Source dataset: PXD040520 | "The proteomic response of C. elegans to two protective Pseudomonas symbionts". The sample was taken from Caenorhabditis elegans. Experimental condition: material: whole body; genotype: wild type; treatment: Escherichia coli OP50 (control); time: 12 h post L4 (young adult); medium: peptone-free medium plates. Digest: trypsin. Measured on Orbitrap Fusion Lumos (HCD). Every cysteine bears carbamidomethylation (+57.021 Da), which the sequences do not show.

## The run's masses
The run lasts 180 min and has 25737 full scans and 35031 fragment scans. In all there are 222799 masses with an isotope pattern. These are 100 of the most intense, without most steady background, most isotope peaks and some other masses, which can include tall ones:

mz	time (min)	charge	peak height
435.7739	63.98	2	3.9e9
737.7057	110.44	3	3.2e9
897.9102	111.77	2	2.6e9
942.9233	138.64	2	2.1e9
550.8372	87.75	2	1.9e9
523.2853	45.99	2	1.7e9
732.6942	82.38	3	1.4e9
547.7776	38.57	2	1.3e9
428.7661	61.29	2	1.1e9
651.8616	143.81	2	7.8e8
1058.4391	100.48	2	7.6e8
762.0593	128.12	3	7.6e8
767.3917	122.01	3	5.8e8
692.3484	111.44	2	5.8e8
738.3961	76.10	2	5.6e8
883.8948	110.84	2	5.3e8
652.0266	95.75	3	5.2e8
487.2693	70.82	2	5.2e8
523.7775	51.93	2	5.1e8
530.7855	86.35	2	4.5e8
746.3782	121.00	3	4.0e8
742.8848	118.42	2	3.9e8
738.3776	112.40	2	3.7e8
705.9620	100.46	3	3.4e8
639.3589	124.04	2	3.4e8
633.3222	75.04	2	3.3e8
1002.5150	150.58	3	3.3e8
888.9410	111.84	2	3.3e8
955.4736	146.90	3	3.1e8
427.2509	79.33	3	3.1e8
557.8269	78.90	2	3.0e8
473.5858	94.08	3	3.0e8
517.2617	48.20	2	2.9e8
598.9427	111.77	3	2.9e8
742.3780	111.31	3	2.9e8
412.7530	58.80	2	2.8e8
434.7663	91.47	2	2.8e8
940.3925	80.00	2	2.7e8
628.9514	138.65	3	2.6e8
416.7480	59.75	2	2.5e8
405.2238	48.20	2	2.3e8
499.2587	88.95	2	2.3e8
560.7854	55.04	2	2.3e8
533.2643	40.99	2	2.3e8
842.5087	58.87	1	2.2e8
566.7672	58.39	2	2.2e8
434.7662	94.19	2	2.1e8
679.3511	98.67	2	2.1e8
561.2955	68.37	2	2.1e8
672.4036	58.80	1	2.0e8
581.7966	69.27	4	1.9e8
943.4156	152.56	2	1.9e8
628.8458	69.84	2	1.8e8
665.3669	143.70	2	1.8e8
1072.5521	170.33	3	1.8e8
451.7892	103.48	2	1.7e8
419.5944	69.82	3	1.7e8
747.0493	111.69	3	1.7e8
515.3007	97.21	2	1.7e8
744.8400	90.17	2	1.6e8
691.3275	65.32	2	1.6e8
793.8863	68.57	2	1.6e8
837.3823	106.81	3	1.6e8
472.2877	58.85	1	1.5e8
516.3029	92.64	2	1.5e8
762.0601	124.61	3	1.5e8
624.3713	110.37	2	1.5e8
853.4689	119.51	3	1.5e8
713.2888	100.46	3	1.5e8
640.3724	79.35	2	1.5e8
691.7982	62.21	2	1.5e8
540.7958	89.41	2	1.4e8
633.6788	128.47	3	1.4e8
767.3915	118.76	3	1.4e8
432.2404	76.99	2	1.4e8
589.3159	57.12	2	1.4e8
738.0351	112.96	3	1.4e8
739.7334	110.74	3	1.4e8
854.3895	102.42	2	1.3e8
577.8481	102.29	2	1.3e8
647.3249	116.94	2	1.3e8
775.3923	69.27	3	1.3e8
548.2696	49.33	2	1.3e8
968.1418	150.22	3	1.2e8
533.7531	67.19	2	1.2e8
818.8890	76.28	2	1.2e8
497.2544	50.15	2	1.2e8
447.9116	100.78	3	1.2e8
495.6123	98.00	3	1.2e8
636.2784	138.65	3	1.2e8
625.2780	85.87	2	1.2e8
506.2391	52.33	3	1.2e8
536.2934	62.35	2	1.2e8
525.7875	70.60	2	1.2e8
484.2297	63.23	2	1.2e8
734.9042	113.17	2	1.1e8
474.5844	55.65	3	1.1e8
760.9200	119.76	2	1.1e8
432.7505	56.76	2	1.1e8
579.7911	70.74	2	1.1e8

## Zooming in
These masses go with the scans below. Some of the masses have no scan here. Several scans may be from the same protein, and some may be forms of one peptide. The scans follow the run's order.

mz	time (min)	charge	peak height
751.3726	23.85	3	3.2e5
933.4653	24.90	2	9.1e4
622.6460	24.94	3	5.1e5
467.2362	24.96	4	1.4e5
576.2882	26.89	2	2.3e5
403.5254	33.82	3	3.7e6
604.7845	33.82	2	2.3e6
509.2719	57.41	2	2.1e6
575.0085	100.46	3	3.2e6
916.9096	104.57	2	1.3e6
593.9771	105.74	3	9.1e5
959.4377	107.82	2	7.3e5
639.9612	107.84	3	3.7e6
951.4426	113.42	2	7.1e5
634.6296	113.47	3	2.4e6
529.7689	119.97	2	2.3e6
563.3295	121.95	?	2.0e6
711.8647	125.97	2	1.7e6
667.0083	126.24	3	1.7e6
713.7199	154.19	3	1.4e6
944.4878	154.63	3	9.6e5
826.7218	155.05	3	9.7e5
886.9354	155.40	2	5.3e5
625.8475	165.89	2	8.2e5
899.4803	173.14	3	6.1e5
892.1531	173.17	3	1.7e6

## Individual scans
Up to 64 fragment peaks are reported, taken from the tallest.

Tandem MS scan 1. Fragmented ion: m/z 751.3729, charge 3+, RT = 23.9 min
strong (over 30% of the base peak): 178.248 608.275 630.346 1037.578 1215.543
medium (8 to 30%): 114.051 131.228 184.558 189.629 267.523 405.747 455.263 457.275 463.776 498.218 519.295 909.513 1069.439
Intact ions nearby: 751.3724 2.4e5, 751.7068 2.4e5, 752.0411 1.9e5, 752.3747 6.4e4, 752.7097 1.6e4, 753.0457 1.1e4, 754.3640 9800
Annotated peaks:
| m/z | ion |
|---|---|
| 455.26 | b10²⁺ |
| 457.28 | b4 |
| 519.30 | b11²⁺ |
| 608.28 | y10²⁺ |
| 630.35 | y5 |
| 909.51 | b10 |
| 1037.58 | b11 |
| 1215.54 | y10 |
Suggested sequence: KEAKPAAAAAQPEDDEPKEEK
Confidence: tentative
From: Probable elongation factor 1-gamma (eef-1G, P54412), if the peptide is right

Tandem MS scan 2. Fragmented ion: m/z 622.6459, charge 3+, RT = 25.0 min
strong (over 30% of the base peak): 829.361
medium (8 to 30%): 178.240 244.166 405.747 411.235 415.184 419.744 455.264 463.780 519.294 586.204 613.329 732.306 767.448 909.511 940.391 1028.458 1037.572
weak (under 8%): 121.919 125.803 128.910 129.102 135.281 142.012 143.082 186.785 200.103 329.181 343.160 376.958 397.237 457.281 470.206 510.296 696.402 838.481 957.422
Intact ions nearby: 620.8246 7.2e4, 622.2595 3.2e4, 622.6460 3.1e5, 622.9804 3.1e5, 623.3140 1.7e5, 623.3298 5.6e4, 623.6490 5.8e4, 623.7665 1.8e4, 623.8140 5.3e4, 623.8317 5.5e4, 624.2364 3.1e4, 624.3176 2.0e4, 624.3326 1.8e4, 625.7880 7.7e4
Annotated peaks:
| m/z | ion |
|---|---|
| 129.10 | y1-H2O |
| 143.08 | internal-AA |
| 200.10 | internal-AQ |
| 244.17 | y2 |
| 329.18 | b3 |
| 411.24 | b9-NH3²⁺ |
| 415.18 | y7²⁺ |
| 419.74 | b9²⁺ |
| 455.26 | b10²⁺ |
| 457.28 | b4 |
| 470.21 | y8-H2O²⁺ |
| 519.29 | b11²⁺ |
| 586.20 | internal-PEDDE |
| 696.40 | b7 |
| 732.31 | y6 |
| 767.45 | b8 |
| 829.36 | y7 |
| 838.48 | b9 |
| 909.51 | b10 |
| 940.39 | y8-NH3 |
| 957.42 | y8 |
| 1028.46 | y9 |
| 1037.57 | b11 |
Suggested sequence: KEAKPAAAAAQPEDDEPK
Confidence: firm
From: Probable elongation factor 1-gamma (eef-1G, P54412)

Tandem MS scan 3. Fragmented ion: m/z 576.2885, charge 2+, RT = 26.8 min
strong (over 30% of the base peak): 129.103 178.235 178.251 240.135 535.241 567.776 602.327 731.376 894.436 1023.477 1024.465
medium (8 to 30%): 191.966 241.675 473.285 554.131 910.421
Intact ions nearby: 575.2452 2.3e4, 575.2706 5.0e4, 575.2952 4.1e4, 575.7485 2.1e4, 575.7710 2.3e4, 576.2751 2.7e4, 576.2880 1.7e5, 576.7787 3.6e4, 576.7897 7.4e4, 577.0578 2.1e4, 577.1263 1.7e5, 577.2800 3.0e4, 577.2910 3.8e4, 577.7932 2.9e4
Annotated peaks:
| m/z | ion |
|---|---|
| 240.14 | b2-H2O |
| 473.29 | y5 |
| 567.78 | p-NH3²⁺ |
| 602.33 | y6 |
| 731.38 | y7 |
| 894.44 | y8 |
| 1023.48 | y9 |
Suggested sequence: KEYEEGGIAR
Confidence: firm
From: Actin-related protein 2 (arx-2, P53489)

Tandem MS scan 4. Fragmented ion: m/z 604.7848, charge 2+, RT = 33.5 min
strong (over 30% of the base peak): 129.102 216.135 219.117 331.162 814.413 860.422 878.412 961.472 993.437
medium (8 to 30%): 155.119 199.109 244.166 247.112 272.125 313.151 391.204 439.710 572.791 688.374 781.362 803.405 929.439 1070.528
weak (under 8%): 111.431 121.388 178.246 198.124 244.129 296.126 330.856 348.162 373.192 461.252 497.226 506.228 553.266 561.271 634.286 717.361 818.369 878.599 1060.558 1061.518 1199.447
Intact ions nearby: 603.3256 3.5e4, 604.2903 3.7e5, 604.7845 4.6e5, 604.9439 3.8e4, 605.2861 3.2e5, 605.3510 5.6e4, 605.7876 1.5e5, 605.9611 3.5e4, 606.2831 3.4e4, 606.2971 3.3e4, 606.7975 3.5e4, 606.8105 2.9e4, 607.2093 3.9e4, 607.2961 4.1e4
Annotated peaks:
| m/z | ion |
|---|---|
| 129.10 | y1-H2O |
| 198.12 | b2-H2O |
| 199.11 | b2-NH3 |
| 216.14 | b2 |
| 244.13 | internal-KD |
| 244.17 | y2 |
| 313.15 | b3-H2O |
| 331.16 | b3 |
| 373.19 | y3-H2O |
| 391.20 | y3 |
| 439.71 | y7²⁺ |
| 497.23 | y8²⁺ |
| 506.23 | y4 |
| 561.27 | y9²⁺ |
| 572.79 | p-CH4SO²⁺ |
| 634.29 | y5 |
| 717.36 | y6-CH4SO |
| 781.36 | y6 |
| 814.41 | y7-CH4SO |
| 818.37 | b7 |
| 878.41 | y7 |
| 929.44 | y8-CH4SO |
| 993.44 | y8 |
Suggested sequence: SKDPFQDM(ox)PK
Confidence: firm
From: Probable elongation factor 1-gamma (eef-1G, P54412)

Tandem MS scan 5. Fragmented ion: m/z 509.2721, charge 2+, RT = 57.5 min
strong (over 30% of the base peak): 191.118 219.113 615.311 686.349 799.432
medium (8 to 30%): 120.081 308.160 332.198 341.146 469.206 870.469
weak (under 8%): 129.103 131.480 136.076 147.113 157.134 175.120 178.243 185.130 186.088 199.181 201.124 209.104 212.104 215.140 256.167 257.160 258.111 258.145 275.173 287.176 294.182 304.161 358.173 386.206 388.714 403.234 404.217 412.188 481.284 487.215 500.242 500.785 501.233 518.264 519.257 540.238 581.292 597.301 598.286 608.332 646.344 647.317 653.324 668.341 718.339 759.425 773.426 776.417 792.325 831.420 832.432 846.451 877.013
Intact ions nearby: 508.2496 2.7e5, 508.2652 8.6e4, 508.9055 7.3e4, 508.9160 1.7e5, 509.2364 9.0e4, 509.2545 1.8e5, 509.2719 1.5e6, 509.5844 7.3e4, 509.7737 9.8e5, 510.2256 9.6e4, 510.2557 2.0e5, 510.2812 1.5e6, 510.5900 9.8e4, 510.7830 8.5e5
Annotated peaks:
| m/z | ion |
|---|---|
| 120.08 | Imm-F |
| 129.10 | y1-H2O |
| 147.11 | y1 |
| 157.13 | internal-AL-CO |
| 185.13 | internal-AL |
| 191.12 | a2 |
| 212.10 | internal-PN |
| 219.11 | b2 |
| 256.17 | internal-ALA |
| 257.16 | y2-H2O |
| 258.11 | internal-EQ |
| 258.15 | y2-NH3 |
| 275.17 | y2 |
| 308.16 | y5²⁺ |
| 332.20 | b3 |
| 341.15 | internal-PNE |
| 386.21 | y3-H2O |
| 403.23 | b4 |
| 404.22 | y3 |
| 469.21 | internal-PNEQ |
| 500.24 | y4-H2O |
| 501.23 | y4-NH3 |
| 518.26 | y4 |
| 597.30 | b6-NH3 |
| 598.29 | y5-NH3 |
| 615.31 | y5 |
| 668.34 | y6-H2O |
| 686.35 | y6 |
| 799.43 | y7 |
| 870.47 | y8 |
Suggested sequence: FALAPNEQK
Confidence: firm
From: Cytochrome b-c1 complex subunit 8 (CELE_R07E4.3, Q21817)

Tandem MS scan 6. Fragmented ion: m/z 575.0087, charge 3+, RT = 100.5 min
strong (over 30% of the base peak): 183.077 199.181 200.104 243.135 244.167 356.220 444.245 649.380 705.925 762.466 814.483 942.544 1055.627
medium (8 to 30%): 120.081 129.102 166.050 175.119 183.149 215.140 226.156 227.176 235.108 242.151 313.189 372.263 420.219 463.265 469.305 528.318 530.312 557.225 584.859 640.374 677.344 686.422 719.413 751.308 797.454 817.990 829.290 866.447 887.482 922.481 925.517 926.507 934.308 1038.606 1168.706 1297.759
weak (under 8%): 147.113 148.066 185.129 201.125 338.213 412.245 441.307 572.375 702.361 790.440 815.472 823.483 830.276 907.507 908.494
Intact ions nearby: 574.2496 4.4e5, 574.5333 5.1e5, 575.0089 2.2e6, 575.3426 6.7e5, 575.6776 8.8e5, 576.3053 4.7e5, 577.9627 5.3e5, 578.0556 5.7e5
Annotated peaks:
| m/z | ion |
|---|---|
| 129.10 | y1-H2O |
| 147.11 | y1 |
| 183.08 | b2-NH3 |
| 199.18 | internal-II-CO |
| 200.10 | b2 |
| 201.13 | internal-TV |
| 215.14 | internal-IE-CO |
| 226.16 | y2-H2O |
| 227.18 | internal-II |
| 242.15 | internal-QI |
| 243.14 | internal-IE |
| 244.17 | y2 |
| 313.19 | b3 |
| 356.22 | internal-IIE |
| 372.26 | y3 |
| 463.27 | y8-NH3²⁺ |
| 469.31 | internal-IIEI |
| 528.32 | y9²⁺ |
| 572.38 | y5 |
| 584.86 | y10²⁺ |
| 640.37 | y11-H2O²⁺ |
| 649.38 | y11²⁺ |
| 686.42 | y6 |
| 705.93 | y12²⁺ |
| 762.47 | y13²⁺ |
| 797.45 | y7-NH3 |
| 814.48 | y7 |
| 817.99 | y14-NH3²⁺ |
| 925.52 | y8-NH3 |
| 942.54 | y8 |
| 1038.61 | y9-NH3 |
| 1055.63 | y9 |
| 1168.71 | y10 |
| 1297.76 | y11 |
Suggested sequence: AQIIEILQQNTVKPK
Confidence: firm
From: DnaJ homolog dnj-20 (dnj-20, Q8MPX3)

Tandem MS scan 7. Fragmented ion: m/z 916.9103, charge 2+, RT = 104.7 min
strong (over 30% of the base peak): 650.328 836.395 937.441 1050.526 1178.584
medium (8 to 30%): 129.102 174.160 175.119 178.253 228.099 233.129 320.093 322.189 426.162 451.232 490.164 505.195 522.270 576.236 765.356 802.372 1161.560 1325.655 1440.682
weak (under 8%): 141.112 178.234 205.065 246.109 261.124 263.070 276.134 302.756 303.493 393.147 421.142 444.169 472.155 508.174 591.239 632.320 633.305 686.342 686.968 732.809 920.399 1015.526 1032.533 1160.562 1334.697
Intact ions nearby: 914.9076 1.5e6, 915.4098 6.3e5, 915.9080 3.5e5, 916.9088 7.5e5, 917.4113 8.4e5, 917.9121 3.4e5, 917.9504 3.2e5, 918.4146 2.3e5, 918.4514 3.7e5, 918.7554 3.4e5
Annotated peaks:
| m/z | ion |
|---|---|
| 175.12 | y1 |
| 205.07 | internal-GM(ox) |
| 228.10 | b3-H2O |
| 246.11 | b3 |
| 263.07 | internal-M(ox)D |
| 276.13 | internal-FQ |
| 320.09 | internal-GM(ox)D |
| 322.19 | y2 |
| 393.15 | b4 |
| 421.14 | internal-TGM(ox)D |
| 451.23 | y3 |
| 490.16 | b5-H2O |
| 508.17 | b5 |
| 522.27 | y4 |
| 591.24 | b6-CH4SO |
| 632.32 | y5-H2O |
| 633.31 | y5-NH3 |
| 650.33 | y5 |
| 765.36 | y6 |
| 836.40 | y7 |
| 937.44 | y8 |
| 1050.53 | y9 |
| 1161.56 | y10-NH3 |
| 1178.58 | y10 |
| 1325.66 | y11 |
| 1440.68 | y12 |
Suggested sequence: STGM(ox)DFQLTADQAEFR
Confidence: firm
From: Medium-chain specific acyl-CoA dehydrogenase, mitochondrial (acdh-7, Q22781)

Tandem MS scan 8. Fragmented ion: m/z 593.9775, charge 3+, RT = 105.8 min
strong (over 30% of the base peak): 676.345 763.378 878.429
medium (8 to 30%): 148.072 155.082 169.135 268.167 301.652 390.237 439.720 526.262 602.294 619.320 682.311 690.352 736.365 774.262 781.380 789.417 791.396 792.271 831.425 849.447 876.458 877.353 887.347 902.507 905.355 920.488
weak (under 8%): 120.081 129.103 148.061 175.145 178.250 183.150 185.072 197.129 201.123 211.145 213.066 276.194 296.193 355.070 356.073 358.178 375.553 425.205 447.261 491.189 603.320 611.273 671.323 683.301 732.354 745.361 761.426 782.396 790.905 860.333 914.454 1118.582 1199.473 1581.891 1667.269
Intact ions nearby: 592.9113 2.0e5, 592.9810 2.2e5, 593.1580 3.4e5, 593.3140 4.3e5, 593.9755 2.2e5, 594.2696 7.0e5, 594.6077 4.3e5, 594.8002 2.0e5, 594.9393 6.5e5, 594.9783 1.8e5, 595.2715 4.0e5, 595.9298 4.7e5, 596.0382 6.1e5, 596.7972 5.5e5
Annotated peaks:
| m/z | ion |
|---|---|
| 120.08 | Imm-F |
| 129.10 | y1-H2O |
| 268.17 | internal-PVA |
| 425.21 | y3 |
| 439.72 | y8²⁺ |
| 611.27 | y5 |
| 682.31 | y6 |
| 690.35 | b6 |
| 761.43 | a7 |
| 781.38 | y7 |
| 789.42 | b7 |
| 878.43 | y8 |
| 902.51 | b8 |
Suggested sequence: KFVADEVIPVAGEYDK
Confidence: good
From: Medium-chain specific acyl-CoA dehydrogenase, mitochondrial (acdh-7, Q22781)

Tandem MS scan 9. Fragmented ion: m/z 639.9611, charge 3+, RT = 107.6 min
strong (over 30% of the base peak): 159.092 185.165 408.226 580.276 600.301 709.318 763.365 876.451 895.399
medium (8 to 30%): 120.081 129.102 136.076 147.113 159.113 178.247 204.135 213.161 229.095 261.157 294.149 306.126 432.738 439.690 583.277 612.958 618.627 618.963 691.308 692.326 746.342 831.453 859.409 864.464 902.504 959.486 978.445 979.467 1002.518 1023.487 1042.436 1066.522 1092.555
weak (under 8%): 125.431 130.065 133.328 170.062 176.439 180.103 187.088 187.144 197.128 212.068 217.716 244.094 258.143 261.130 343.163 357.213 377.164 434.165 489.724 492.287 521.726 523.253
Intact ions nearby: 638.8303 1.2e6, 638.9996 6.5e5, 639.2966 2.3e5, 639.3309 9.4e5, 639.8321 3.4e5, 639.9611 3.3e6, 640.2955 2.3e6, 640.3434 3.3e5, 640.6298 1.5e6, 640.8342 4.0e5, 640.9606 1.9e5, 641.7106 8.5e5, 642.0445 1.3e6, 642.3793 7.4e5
Annotated peaks:
| m/z | ion |
|---|---|
| 120.08 | Imm-F |
| 129.10 | y1-H2O |
| 136.08 | Imm-Y |
| 147.11 | y1 |
| 159.09 | Imm-W |
| 204.14 | y2 |
| 244.09 | internal-NE |
| 258.14 | b2 |
| 261.13 | internal-LM(ox) |
| 261.16 | y3 |
| 343.16 | internal-EVN |
| 357.21 | b3 |
| 408.23 | y4 |
| 439.69 | y8-NH3²⁺ |
| 489.72 | y9-CH4SO²⁺ |
| 521.73 | y9²⁺ |
| 523.25 | y5 |
| 580.28 | y6 |
| 583.28 | b5-NH3 |
| 600.30 | b5 |
| 618.63 | p-CH4SO³⁺ |
| 618.96 | p-CH4SO³⁺ iso1 |
| 691.31 | y7-H2O |
| 709.32 | y7 |
| 746.34 | b6-NH3 |
| 763.37 | b6 |
| 876.45 | b7 |
| 895.40 | y8 |
| 959.49 | b8-CH4SO |
| 1023.49 | b8 |
| 1042.44 | y9 |
Suggested sequence: KEVNEYLM(ox)WEGDFGGK
Confidence: firm
From: Probable elongation factor 1-gamma (eef-1G, P54412)

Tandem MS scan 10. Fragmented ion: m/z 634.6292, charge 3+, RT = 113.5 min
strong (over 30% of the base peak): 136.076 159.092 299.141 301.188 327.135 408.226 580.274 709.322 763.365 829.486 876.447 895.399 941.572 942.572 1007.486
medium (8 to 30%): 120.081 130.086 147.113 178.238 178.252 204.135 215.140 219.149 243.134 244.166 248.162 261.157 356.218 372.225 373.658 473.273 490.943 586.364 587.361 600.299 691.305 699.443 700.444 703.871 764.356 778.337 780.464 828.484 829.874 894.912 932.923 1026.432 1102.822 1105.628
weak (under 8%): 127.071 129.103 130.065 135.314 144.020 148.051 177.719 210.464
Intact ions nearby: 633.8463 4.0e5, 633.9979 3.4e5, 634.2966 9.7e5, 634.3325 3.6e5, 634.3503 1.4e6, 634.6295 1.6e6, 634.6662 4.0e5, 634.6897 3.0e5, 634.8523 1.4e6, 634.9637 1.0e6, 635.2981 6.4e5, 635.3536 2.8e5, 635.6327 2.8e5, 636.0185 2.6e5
Compared with scan 9, the neutral mass is about 16.00 Da lighter. Shared peaks include scan 9's b7, y1, y2, y3, y4, y6, y7 and y8. Shifted by that mass: that scan's b8 to 1007.49, y9 to 1026.43.
Annotated peaks:
| m/z | ion |
|---|---|
| 120.08 | Imm-F |
| 129.10 | y1-H2O |
| 130.09 | y1-NH3 |
| 136.08 | Imm-Y |
| 147.11 | y1 |
| 159.09 | Imm-W |
| 204.14 | y2 |
| 261.16 | y3 |
| 408.23 | y4 |
| 580.27 | y6 |
| 600.30 | b5 |
| 691.31 | y7-H2O |
| 709.32 | y7 |
| 763.37 | b6 |
| 876.45 | b7 |
| 895.40 | y8 |
| 1007.49 | b8 |
| 1026.43 | y9 |
Suggested sequence: KEVNEYLMWEGDFGGK
Confidence: firm
From: Probable elongation factor 1-gamma (eef-1G, P54412)

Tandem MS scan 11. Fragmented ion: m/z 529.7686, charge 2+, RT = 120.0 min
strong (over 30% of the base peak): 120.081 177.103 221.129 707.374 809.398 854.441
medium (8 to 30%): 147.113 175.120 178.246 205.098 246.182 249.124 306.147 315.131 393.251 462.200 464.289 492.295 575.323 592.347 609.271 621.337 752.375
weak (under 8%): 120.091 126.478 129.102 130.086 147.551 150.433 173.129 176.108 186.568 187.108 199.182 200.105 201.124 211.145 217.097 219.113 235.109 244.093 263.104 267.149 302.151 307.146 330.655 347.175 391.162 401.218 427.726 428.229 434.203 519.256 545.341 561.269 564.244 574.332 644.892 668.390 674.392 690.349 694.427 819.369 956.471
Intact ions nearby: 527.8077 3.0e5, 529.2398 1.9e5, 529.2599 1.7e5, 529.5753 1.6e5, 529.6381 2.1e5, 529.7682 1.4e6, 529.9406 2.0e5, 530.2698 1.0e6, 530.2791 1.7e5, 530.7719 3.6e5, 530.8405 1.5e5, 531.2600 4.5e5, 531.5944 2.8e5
Annotated peaks:
| m/z | ion |
|---|---|
| 120.08 | Imm-F |
| 129.10 | y1-H2O |
| 130.09 | y1-NH3 |
| 147.11 | y1 |
| 177.10 | a2 |
| 200.11 | internal-QA |
| 205.10 | b2 |
| 219.11 | internal-AF |
| 235.11 | internal-FD-CO |
| 244.09 | internal-DQ |
| 246.18 | y2 |
| 263.10 | internal-FD |
| 315.13 | internal-DQA |
| 347.18 | internal-QAF |
| 391.16 | internal-FDQ |
| 393.25 | y3 |
| 427.73 | y7²⁺ |
| 462.20 | internal-FDQA |
| 464.29 | y4 |
| 575.32 | y5-NH3 |
| 592.35 | y5 |
| 690.35 | y6-NH3 |
| 707.37 | y6 |
| 854.44 | y7 |
Suggested sequence: GFFDQAFVK
Confidence: firm
From: a variant or close relative of Cytochrome b-c1 complex subunit 8 (CELE_R07E4.3, Q21817)

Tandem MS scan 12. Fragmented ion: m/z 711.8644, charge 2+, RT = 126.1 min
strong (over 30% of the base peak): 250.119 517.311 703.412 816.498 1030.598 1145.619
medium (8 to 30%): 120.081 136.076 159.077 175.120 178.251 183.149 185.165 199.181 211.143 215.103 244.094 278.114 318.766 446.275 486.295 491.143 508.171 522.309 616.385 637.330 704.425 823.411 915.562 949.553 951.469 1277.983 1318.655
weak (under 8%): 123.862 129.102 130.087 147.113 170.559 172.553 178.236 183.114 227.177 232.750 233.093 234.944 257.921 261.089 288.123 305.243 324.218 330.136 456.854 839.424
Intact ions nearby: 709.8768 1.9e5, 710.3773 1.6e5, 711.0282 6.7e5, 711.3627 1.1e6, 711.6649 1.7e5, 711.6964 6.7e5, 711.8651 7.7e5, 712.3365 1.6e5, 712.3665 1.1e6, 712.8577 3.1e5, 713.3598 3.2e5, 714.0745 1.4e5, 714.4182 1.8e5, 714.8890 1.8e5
Annotated peaks:
| m/z | ion |
|---|---|
| 136.08 | Imm-Y |
| 159.08 | internal-AS |
| 175.12 | y1 |
| 215.10 | internal-DV |
| 250.12 | a2 |
| 261.09 | b2-NH3 |
| 278.11 | b2 |
| 446.28 | y4 |
| 491.14 | b4-NH3 |
| 508.17 | b4 |
| 517.31 | y5 |
| 616.39 | y6 |
| 703.41 | y7 |
| 816.50 | y8 |
| 915.56 | y9 |
| 1030.60 | y10 |
| 1145.62 | y11 |
Suggested sequence: NYDDVLSVAASIR
Confidence: firm
From: Purine nucleoside phosphorylase (pnp-1, U4PSA1)

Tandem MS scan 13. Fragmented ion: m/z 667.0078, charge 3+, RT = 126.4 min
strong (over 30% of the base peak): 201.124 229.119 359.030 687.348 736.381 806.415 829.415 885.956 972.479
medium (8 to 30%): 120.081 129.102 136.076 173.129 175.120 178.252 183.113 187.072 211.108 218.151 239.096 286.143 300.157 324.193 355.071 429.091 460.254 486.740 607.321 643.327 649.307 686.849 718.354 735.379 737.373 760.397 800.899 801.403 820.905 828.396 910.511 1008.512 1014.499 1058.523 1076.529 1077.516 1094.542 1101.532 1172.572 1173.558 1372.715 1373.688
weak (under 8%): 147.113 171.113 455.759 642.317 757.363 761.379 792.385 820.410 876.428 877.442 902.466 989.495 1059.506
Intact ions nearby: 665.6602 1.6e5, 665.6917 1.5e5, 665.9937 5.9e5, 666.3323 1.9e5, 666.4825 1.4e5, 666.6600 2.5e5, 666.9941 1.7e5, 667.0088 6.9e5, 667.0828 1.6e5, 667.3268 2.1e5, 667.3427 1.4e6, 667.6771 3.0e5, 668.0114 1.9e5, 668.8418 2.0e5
Annotated peaks: no assignments
Suggested sequence: unknown

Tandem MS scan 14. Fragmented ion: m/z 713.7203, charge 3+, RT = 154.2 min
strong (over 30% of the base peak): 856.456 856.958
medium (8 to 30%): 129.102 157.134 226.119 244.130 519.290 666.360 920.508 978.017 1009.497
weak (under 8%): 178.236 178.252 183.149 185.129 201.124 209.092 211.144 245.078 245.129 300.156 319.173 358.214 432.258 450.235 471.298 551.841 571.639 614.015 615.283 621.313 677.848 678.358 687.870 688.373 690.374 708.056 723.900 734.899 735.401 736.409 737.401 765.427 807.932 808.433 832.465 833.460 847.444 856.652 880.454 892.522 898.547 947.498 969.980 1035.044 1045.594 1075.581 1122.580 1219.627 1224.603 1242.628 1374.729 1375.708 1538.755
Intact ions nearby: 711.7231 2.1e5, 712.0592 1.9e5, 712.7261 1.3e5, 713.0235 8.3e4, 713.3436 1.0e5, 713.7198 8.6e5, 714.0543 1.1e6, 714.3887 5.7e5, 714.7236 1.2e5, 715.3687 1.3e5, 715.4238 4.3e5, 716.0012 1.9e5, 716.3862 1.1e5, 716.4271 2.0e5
Annotated peaks: no assignments
Suggested sequence: no peptide assigned

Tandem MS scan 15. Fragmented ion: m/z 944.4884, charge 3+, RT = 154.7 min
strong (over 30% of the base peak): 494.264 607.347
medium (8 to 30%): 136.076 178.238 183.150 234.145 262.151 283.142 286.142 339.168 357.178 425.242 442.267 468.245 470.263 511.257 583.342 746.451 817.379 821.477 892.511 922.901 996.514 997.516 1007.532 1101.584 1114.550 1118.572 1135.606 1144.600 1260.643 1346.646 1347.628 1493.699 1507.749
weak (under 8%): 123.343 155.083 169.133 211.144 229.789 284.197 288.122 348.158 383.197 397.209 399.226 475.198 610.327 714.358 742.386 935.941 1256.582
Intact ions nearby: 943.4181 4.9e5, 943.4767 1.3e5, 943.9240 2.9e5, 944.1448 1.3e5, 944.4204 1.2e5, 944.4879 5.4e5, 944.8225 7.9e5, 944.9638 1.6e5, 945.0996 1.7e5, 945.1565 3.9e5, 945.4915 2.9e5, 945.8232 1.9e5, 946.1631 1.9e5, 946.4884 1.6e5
Annotated peaks:
| m/z | ion |
|---|---|
| 136.08 | Imm-Y |
| 155.08 | internal-GP |
| 183.15 | internal-PI-CO |
| 211.14 | internal-PI |
| 234.15 | y2 |
| 284.20 | internal-LGI |
| 286.14 | internal-DLG |
| 288.12 | internal-DAT |
| 339.17 | b4-H2O |
| 348.16 | internal-PYS |
| 357.18 | b4 |
| 397.21 | y3 |
| 399.23 | internal-DLGI |
| 442.27 | a5 |
| 470.26 | b5 |
| 494.26 | y4 |
| 583.34 | b6 |
| 607.35 | y5 |
| 821.48 | y7 |
| 892.51 | y8 |
| 1007.53 | y9 |
| 1114.55 | b12 |
| 1118.57 | y10-NH3 |
| 1135.61 | y10 |
| 1507.75 | y14 |
Suggested sequence: ADLGIICGSGLGPIGDTVQDATILPYSK
Confidence: good
From: Purine nucleoside phosphorylase (pnp-1, U4PSA1)

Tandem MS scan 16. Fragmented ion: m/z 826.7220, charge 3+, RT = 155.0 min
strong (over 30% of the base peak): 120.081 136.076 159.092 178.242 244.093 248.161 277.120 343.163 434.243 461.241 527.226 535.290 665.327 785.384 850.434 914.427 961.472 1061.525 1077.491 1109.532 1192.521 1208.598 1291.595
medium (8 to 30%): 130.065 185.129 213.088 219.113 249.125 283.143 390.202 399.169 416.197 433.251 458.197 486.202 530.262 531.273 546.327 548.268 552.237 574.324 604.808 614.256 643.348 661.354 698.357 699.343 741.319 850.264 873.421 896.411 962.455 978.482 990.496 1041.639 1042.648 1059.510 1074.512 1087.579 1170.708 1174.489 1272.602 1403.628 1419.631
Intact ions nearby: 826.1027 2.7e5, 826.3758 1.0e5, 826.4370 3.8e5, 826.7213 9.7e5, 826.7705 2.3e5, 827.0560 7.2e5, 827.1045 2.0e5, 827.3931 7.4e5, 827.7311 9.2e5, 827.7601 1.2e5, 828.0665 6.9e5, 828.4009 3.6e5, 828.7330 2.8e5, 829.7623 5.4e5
Annotated peaks:
| m/z | ion |
|---|---|
| 120.08 | Imm-F |
| 136.08 | Imm-Y |
| 159.09 | Imm-W |
| 185.13 | b2 |
| 213.09 | internal-PD |
| 219.11 | internal-AF |
| 248.16 | y2 |
| 249.13 | internal-FE-CO |
| 277.12 | internal-FE |
| 343.16 | internal-QVD |
| 390.20 | internal-FEL |
| 399.17 | internal-PDW |
| 434.24 | y3 |
| 461.24 | b4 |
| 486.20 | internal-SPDW |
| 527.23 | internal-PDWQ |
| 535.29 | y4 |
| 546.33 | a5 |
| 574.32 | b5 |
| 643.35 | b6-H2O |
| 661.35 | b6 |
| 698.36 | y5 |
| 741.32 | internal-PDWQVD |
| 785.38 | y6 |
| 896.41 | y7-H2O |
| 914.43 | y7 |
| 1059.51 | b9 |
| 1077.49 | y8 |
| 1192.52 | y9 |
| 1291.60 | y10 |
| 1419.63 | y11 |
Suggested sequence: LAFELSPDWQVDYESYTWTK
Confidence: firm
From: Probable elongation factor 1-gamma (eef-1G, P54412)
Likely co-fragmented peptide: GELDHLPEVAFYMQGGIDDVFK, 3+, precursor 827.40. Ions: b6 665.33, y8 850.43, b9 990.50, b10 1061.53, y10 1109.53, b11 1208.60, y11 1272.60

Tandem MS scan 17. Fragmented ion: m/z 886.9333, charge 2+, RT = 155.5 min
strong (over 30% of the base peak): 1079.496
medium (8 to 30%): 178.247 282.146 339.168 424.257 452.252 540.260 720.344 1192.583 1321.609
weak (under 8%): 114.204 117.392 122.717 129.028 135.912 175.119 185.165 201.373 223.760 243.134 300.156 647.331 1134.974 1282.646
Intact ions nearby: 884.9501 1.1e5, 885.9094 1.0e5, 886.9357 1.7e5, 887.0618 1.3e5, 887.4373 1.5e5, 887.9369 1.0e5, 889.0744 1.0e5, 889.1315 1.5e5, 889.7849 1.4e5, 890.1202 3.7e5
Annotated peaks:
| m/z | ion |
|---|---|
| 175.12 | y1 |
| 243.13 | internal-IE |
| 282.15 | b3 |
| 300.16 | internal-GIE |
| 339.17 | b4 |
| 424.26 | a5 |
| 452.25 | b5 |
| 720.34 | y6 |
| 1079.50 | y9 |
| 1192.58 | y10 |
Suggested sequence: (pyro)-QVAGIELPFDTCNVAR
Confidence: good
From: Cuticlin-3 (cut-3, Q19707)

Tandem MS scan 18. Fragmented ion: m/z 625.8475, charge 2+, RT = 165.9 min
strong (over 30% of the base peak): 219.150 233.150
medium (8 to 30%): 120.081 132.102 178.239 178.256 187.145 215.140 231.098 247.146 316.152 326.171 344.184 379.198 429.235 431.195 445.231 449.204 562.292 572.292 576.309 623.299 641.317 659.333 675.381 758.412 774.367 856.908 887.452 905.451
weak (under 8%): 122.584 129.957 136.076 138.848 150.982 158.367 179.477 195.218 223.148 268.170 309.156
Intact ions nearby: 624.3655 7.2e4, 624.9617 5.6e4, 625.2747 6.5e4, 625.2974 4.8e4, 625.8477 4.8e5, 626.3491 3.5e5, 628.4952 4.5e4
Annotated peaks:
| m/z | ion |
|---|---|
| 120.08 | Imm-F |
| 132.10 | y1 |
| 215.14 | y2-H2O |
| 219.15 | a2 |
| 231.10 | internal-TE |
| 233.15 | y2 |
| 247.15 | b2 |
| 316.15 | internal-SDI |
| 326.17 | internal-ITE-H2O |
| 344.18 | internal-ITE |
| 429.24 | internal-SDII |
| 431.20 | b4-H2O |
| 445.23 | internal-TEIT |
| 449.20 | b4 |
| 562.29 | b5 |
| 675.38 | b6 |
| 758.41 | b7-H2O |
| 887.45 | b8-H2O |
| 905.45 | b8 |
Suggested sequence: FVSDIITEITL
Confidence: firm
From: Purine nucleoside phosphorylase (pnp-1, U4PSA1)

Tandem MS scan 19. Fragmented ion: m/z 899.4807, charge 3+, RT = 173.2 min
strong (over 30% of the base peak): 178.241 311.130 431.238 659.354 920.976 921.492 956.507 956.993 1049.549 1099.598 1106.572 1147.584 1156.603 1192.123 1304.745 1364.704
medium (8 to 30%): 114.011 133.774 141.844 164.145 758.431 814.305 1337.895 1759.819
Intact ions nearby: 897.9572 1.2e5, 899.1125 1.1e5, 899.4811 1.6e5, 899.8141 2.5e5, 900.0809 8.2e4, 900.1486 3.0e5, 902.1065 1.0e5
Annotated peaks:
| m/z | ion |
|---|---|
| 431.24 | y4 |
| 659.35 | y6 |
| 758.43 | y7 |
| 920.98 | y16²⁺ |
| 921.49 | y8 |
| 956.51 | y17²⁺ |
| 1049.55 | y9 |
| 1106.57 | b11 |
| 1147.58 | y21-H2O²⁺ |
| 1156.60 | y21²⁺ |
| 1192.12 | y22²⁺ |
| 1364.70 | y12 |
Suggested sequence: LSLADVSVALDLLPAFQYVLDANAR and a sodium ion in place of a proton (+21.982 Da), position not fixed by the fragments
Confidence: tentative
From: Probable elongation factor 1-gamma (eef-1G, P54412), if the peptide is right

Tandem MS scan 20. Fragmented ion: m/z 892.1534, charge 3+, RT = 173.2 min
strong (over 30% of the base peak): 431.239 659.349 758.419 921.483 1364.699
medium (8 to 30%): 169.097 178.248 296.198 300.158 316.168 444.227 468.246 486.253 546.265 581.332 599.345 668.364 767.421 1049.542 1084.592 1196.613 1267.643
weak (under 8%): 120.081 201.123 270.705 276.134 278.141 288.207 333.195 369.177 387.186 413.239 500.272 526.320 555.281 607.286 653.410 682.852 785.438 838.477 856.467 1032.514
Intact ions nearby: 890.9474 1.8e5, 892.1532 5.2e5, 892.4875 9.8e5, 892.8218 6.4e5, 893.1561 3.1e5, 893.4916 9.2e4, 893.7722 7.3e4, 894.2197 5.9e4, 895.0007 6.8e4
Annotated peaks:
| m/z | ion |
|---|---|
| 120.08 | Imm-F |
| 169.10 | internal-PA |
| 201.12 | b2 |
| 276.13 | internal-FQ |
| 296.20 | b3-H2O |
| 300.16 | internal-LAD |
| 316.17 | internal-PAF |
| 387.19 | internal-SLAD |
| 413.24 | internal-ALDL |
| 431.24 | y4 |
| 444.23 | internal-PAFQ |
| 500.27 | b5 |
| 546.27 | y5 |
| 581.33 | b6-H2O |
| 599.35 | b6 |
| 607.29 | internal-PAFQY |
| 659.35 | y6 |
| 668.36 | b7-H2O |
| 682.85 | y12²⁺ |
| 758.42 | y7 |
| 785.44 | b8 |
| 838.48 | b9-H2O |
| 921.48 | y8 |
| 1032.51 | y9-NH3 |
| 1049.54 | y9 |
| 1084.59 | b11 |
| 1196.61 | y10 |
| 1267.64 | y11 |
| 1364.70 | y12 |
Suggested sequence: LSLADVSVALDLLPAFQYVLDANAR
Confidence: firm
From: Probable elongation factor 1-gamma (eef-1G, P54412)

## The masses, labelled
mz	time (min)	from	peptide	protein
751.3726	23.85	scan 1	KEAKPAAAAAQPEDDEPKEEK (uncertain)	eef-1G, if the peptide is right
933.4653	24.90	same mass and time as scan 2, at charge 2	KEAKPAAAAAQPEDDEPK	eef-1G
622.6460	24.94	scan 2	KEAKPAAAAAQPEDDEPK	eef-1G
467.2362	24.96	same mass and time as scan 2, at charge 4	KEAKPAAAAAQPEDDEPK	eef-1G
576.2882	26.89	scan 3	KEYEEGGIAR	arx-2
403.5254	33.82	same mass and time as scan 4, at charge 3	SKDPFQDM(ox)PK	eef-1G
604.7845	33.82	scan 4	SKDPFQDM(ox)PK	eef-1G
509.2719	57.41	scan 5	FALAPNEQK	Cytochrome b-c1 complex subunit 8 (Q21817)
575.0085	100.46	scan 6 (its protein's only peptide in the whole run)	AQIIEILQQNTVKPK	dnj-20 (rests on one peptide)
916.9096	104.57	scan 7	STGM(ox)DFQLTADQAEFR	acdh-7
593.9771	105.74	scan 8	KFVADEVIPVAGEYDK	acdh-7
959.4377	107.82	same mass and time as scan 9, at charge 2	KEVNEYLM(ox)WEGDFGGK	eef-1G
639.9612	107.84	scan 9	KEVNEYLM(ox)WEGDFGGK	eef-1G
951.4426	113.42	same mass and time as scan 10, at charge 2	KEVNEYLMWEGDFGGK	eef-1G
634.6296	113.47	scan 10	KEVNEYLMWEGDFGGK	eef-1G
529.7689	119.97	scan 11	GFFDQAFVK	a variant or close relative of Cytochrome b-c1 complex subunit 8 (Q21817)
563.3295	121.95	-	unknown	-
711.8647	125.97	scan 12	NYDDVLSVAASIR	pnp-1
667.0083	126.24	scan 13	unknown	-
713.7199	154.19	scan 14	unknown	-
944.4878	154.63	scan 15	ADLGIICGSGLGPIGDTVQDATILPYSK	pnp-1
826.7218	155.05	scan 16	LAFELSPDWQVDYESYTWTK	eef-1G
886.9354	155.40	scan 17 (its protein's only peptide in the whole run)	(pyro)-QVAGIELPFDTCNVAR	cut-3 (rests on one peptide)
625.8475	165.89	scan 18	FVSDIITEITL	pnp-1
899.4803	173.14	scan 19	LSLADVSVALDLLPAFQYVLDANAR and a sodium ion in place of a proton (+21.982 Da), position not fixed by the fragments (only a guess)	eef-1G, if the peptide is right
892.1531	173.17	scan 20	LSLADVSVALDLLPAFQYVLDANAR	eef-1G

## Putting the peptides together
- Scans 2, 4, 9, 10, 16 and 20: 5 peptides of Probable elongation factor 1-gamma (eef-1G, P54412). These scans cover residues 135-159, 218-235, 239-248, 345-364 and 374-389 of its 398 residues. Scans 1 and 19 may belong here too.
- Scans 5 and 11: 2 peptides of Cytochrome b-c1 complex subunit 8 (CELE_R07E4.3, Q21817) or of its close relatives.
- Scans 7 and 8: 2 peptides of Medium-chain specific acyl-CoA dehydrogenase, mitochondrial (acdh-7, Q22781). These scans cover residues 21-36 and 41-56 of its 412 residues.
- Scans 12, 15 and 18: 3 peptides of Purine nucleoside phosphorylase (pnp-1, U4PSA1). These scans cover residues 38-50, 60-87 and 308-318 of its 318 residues.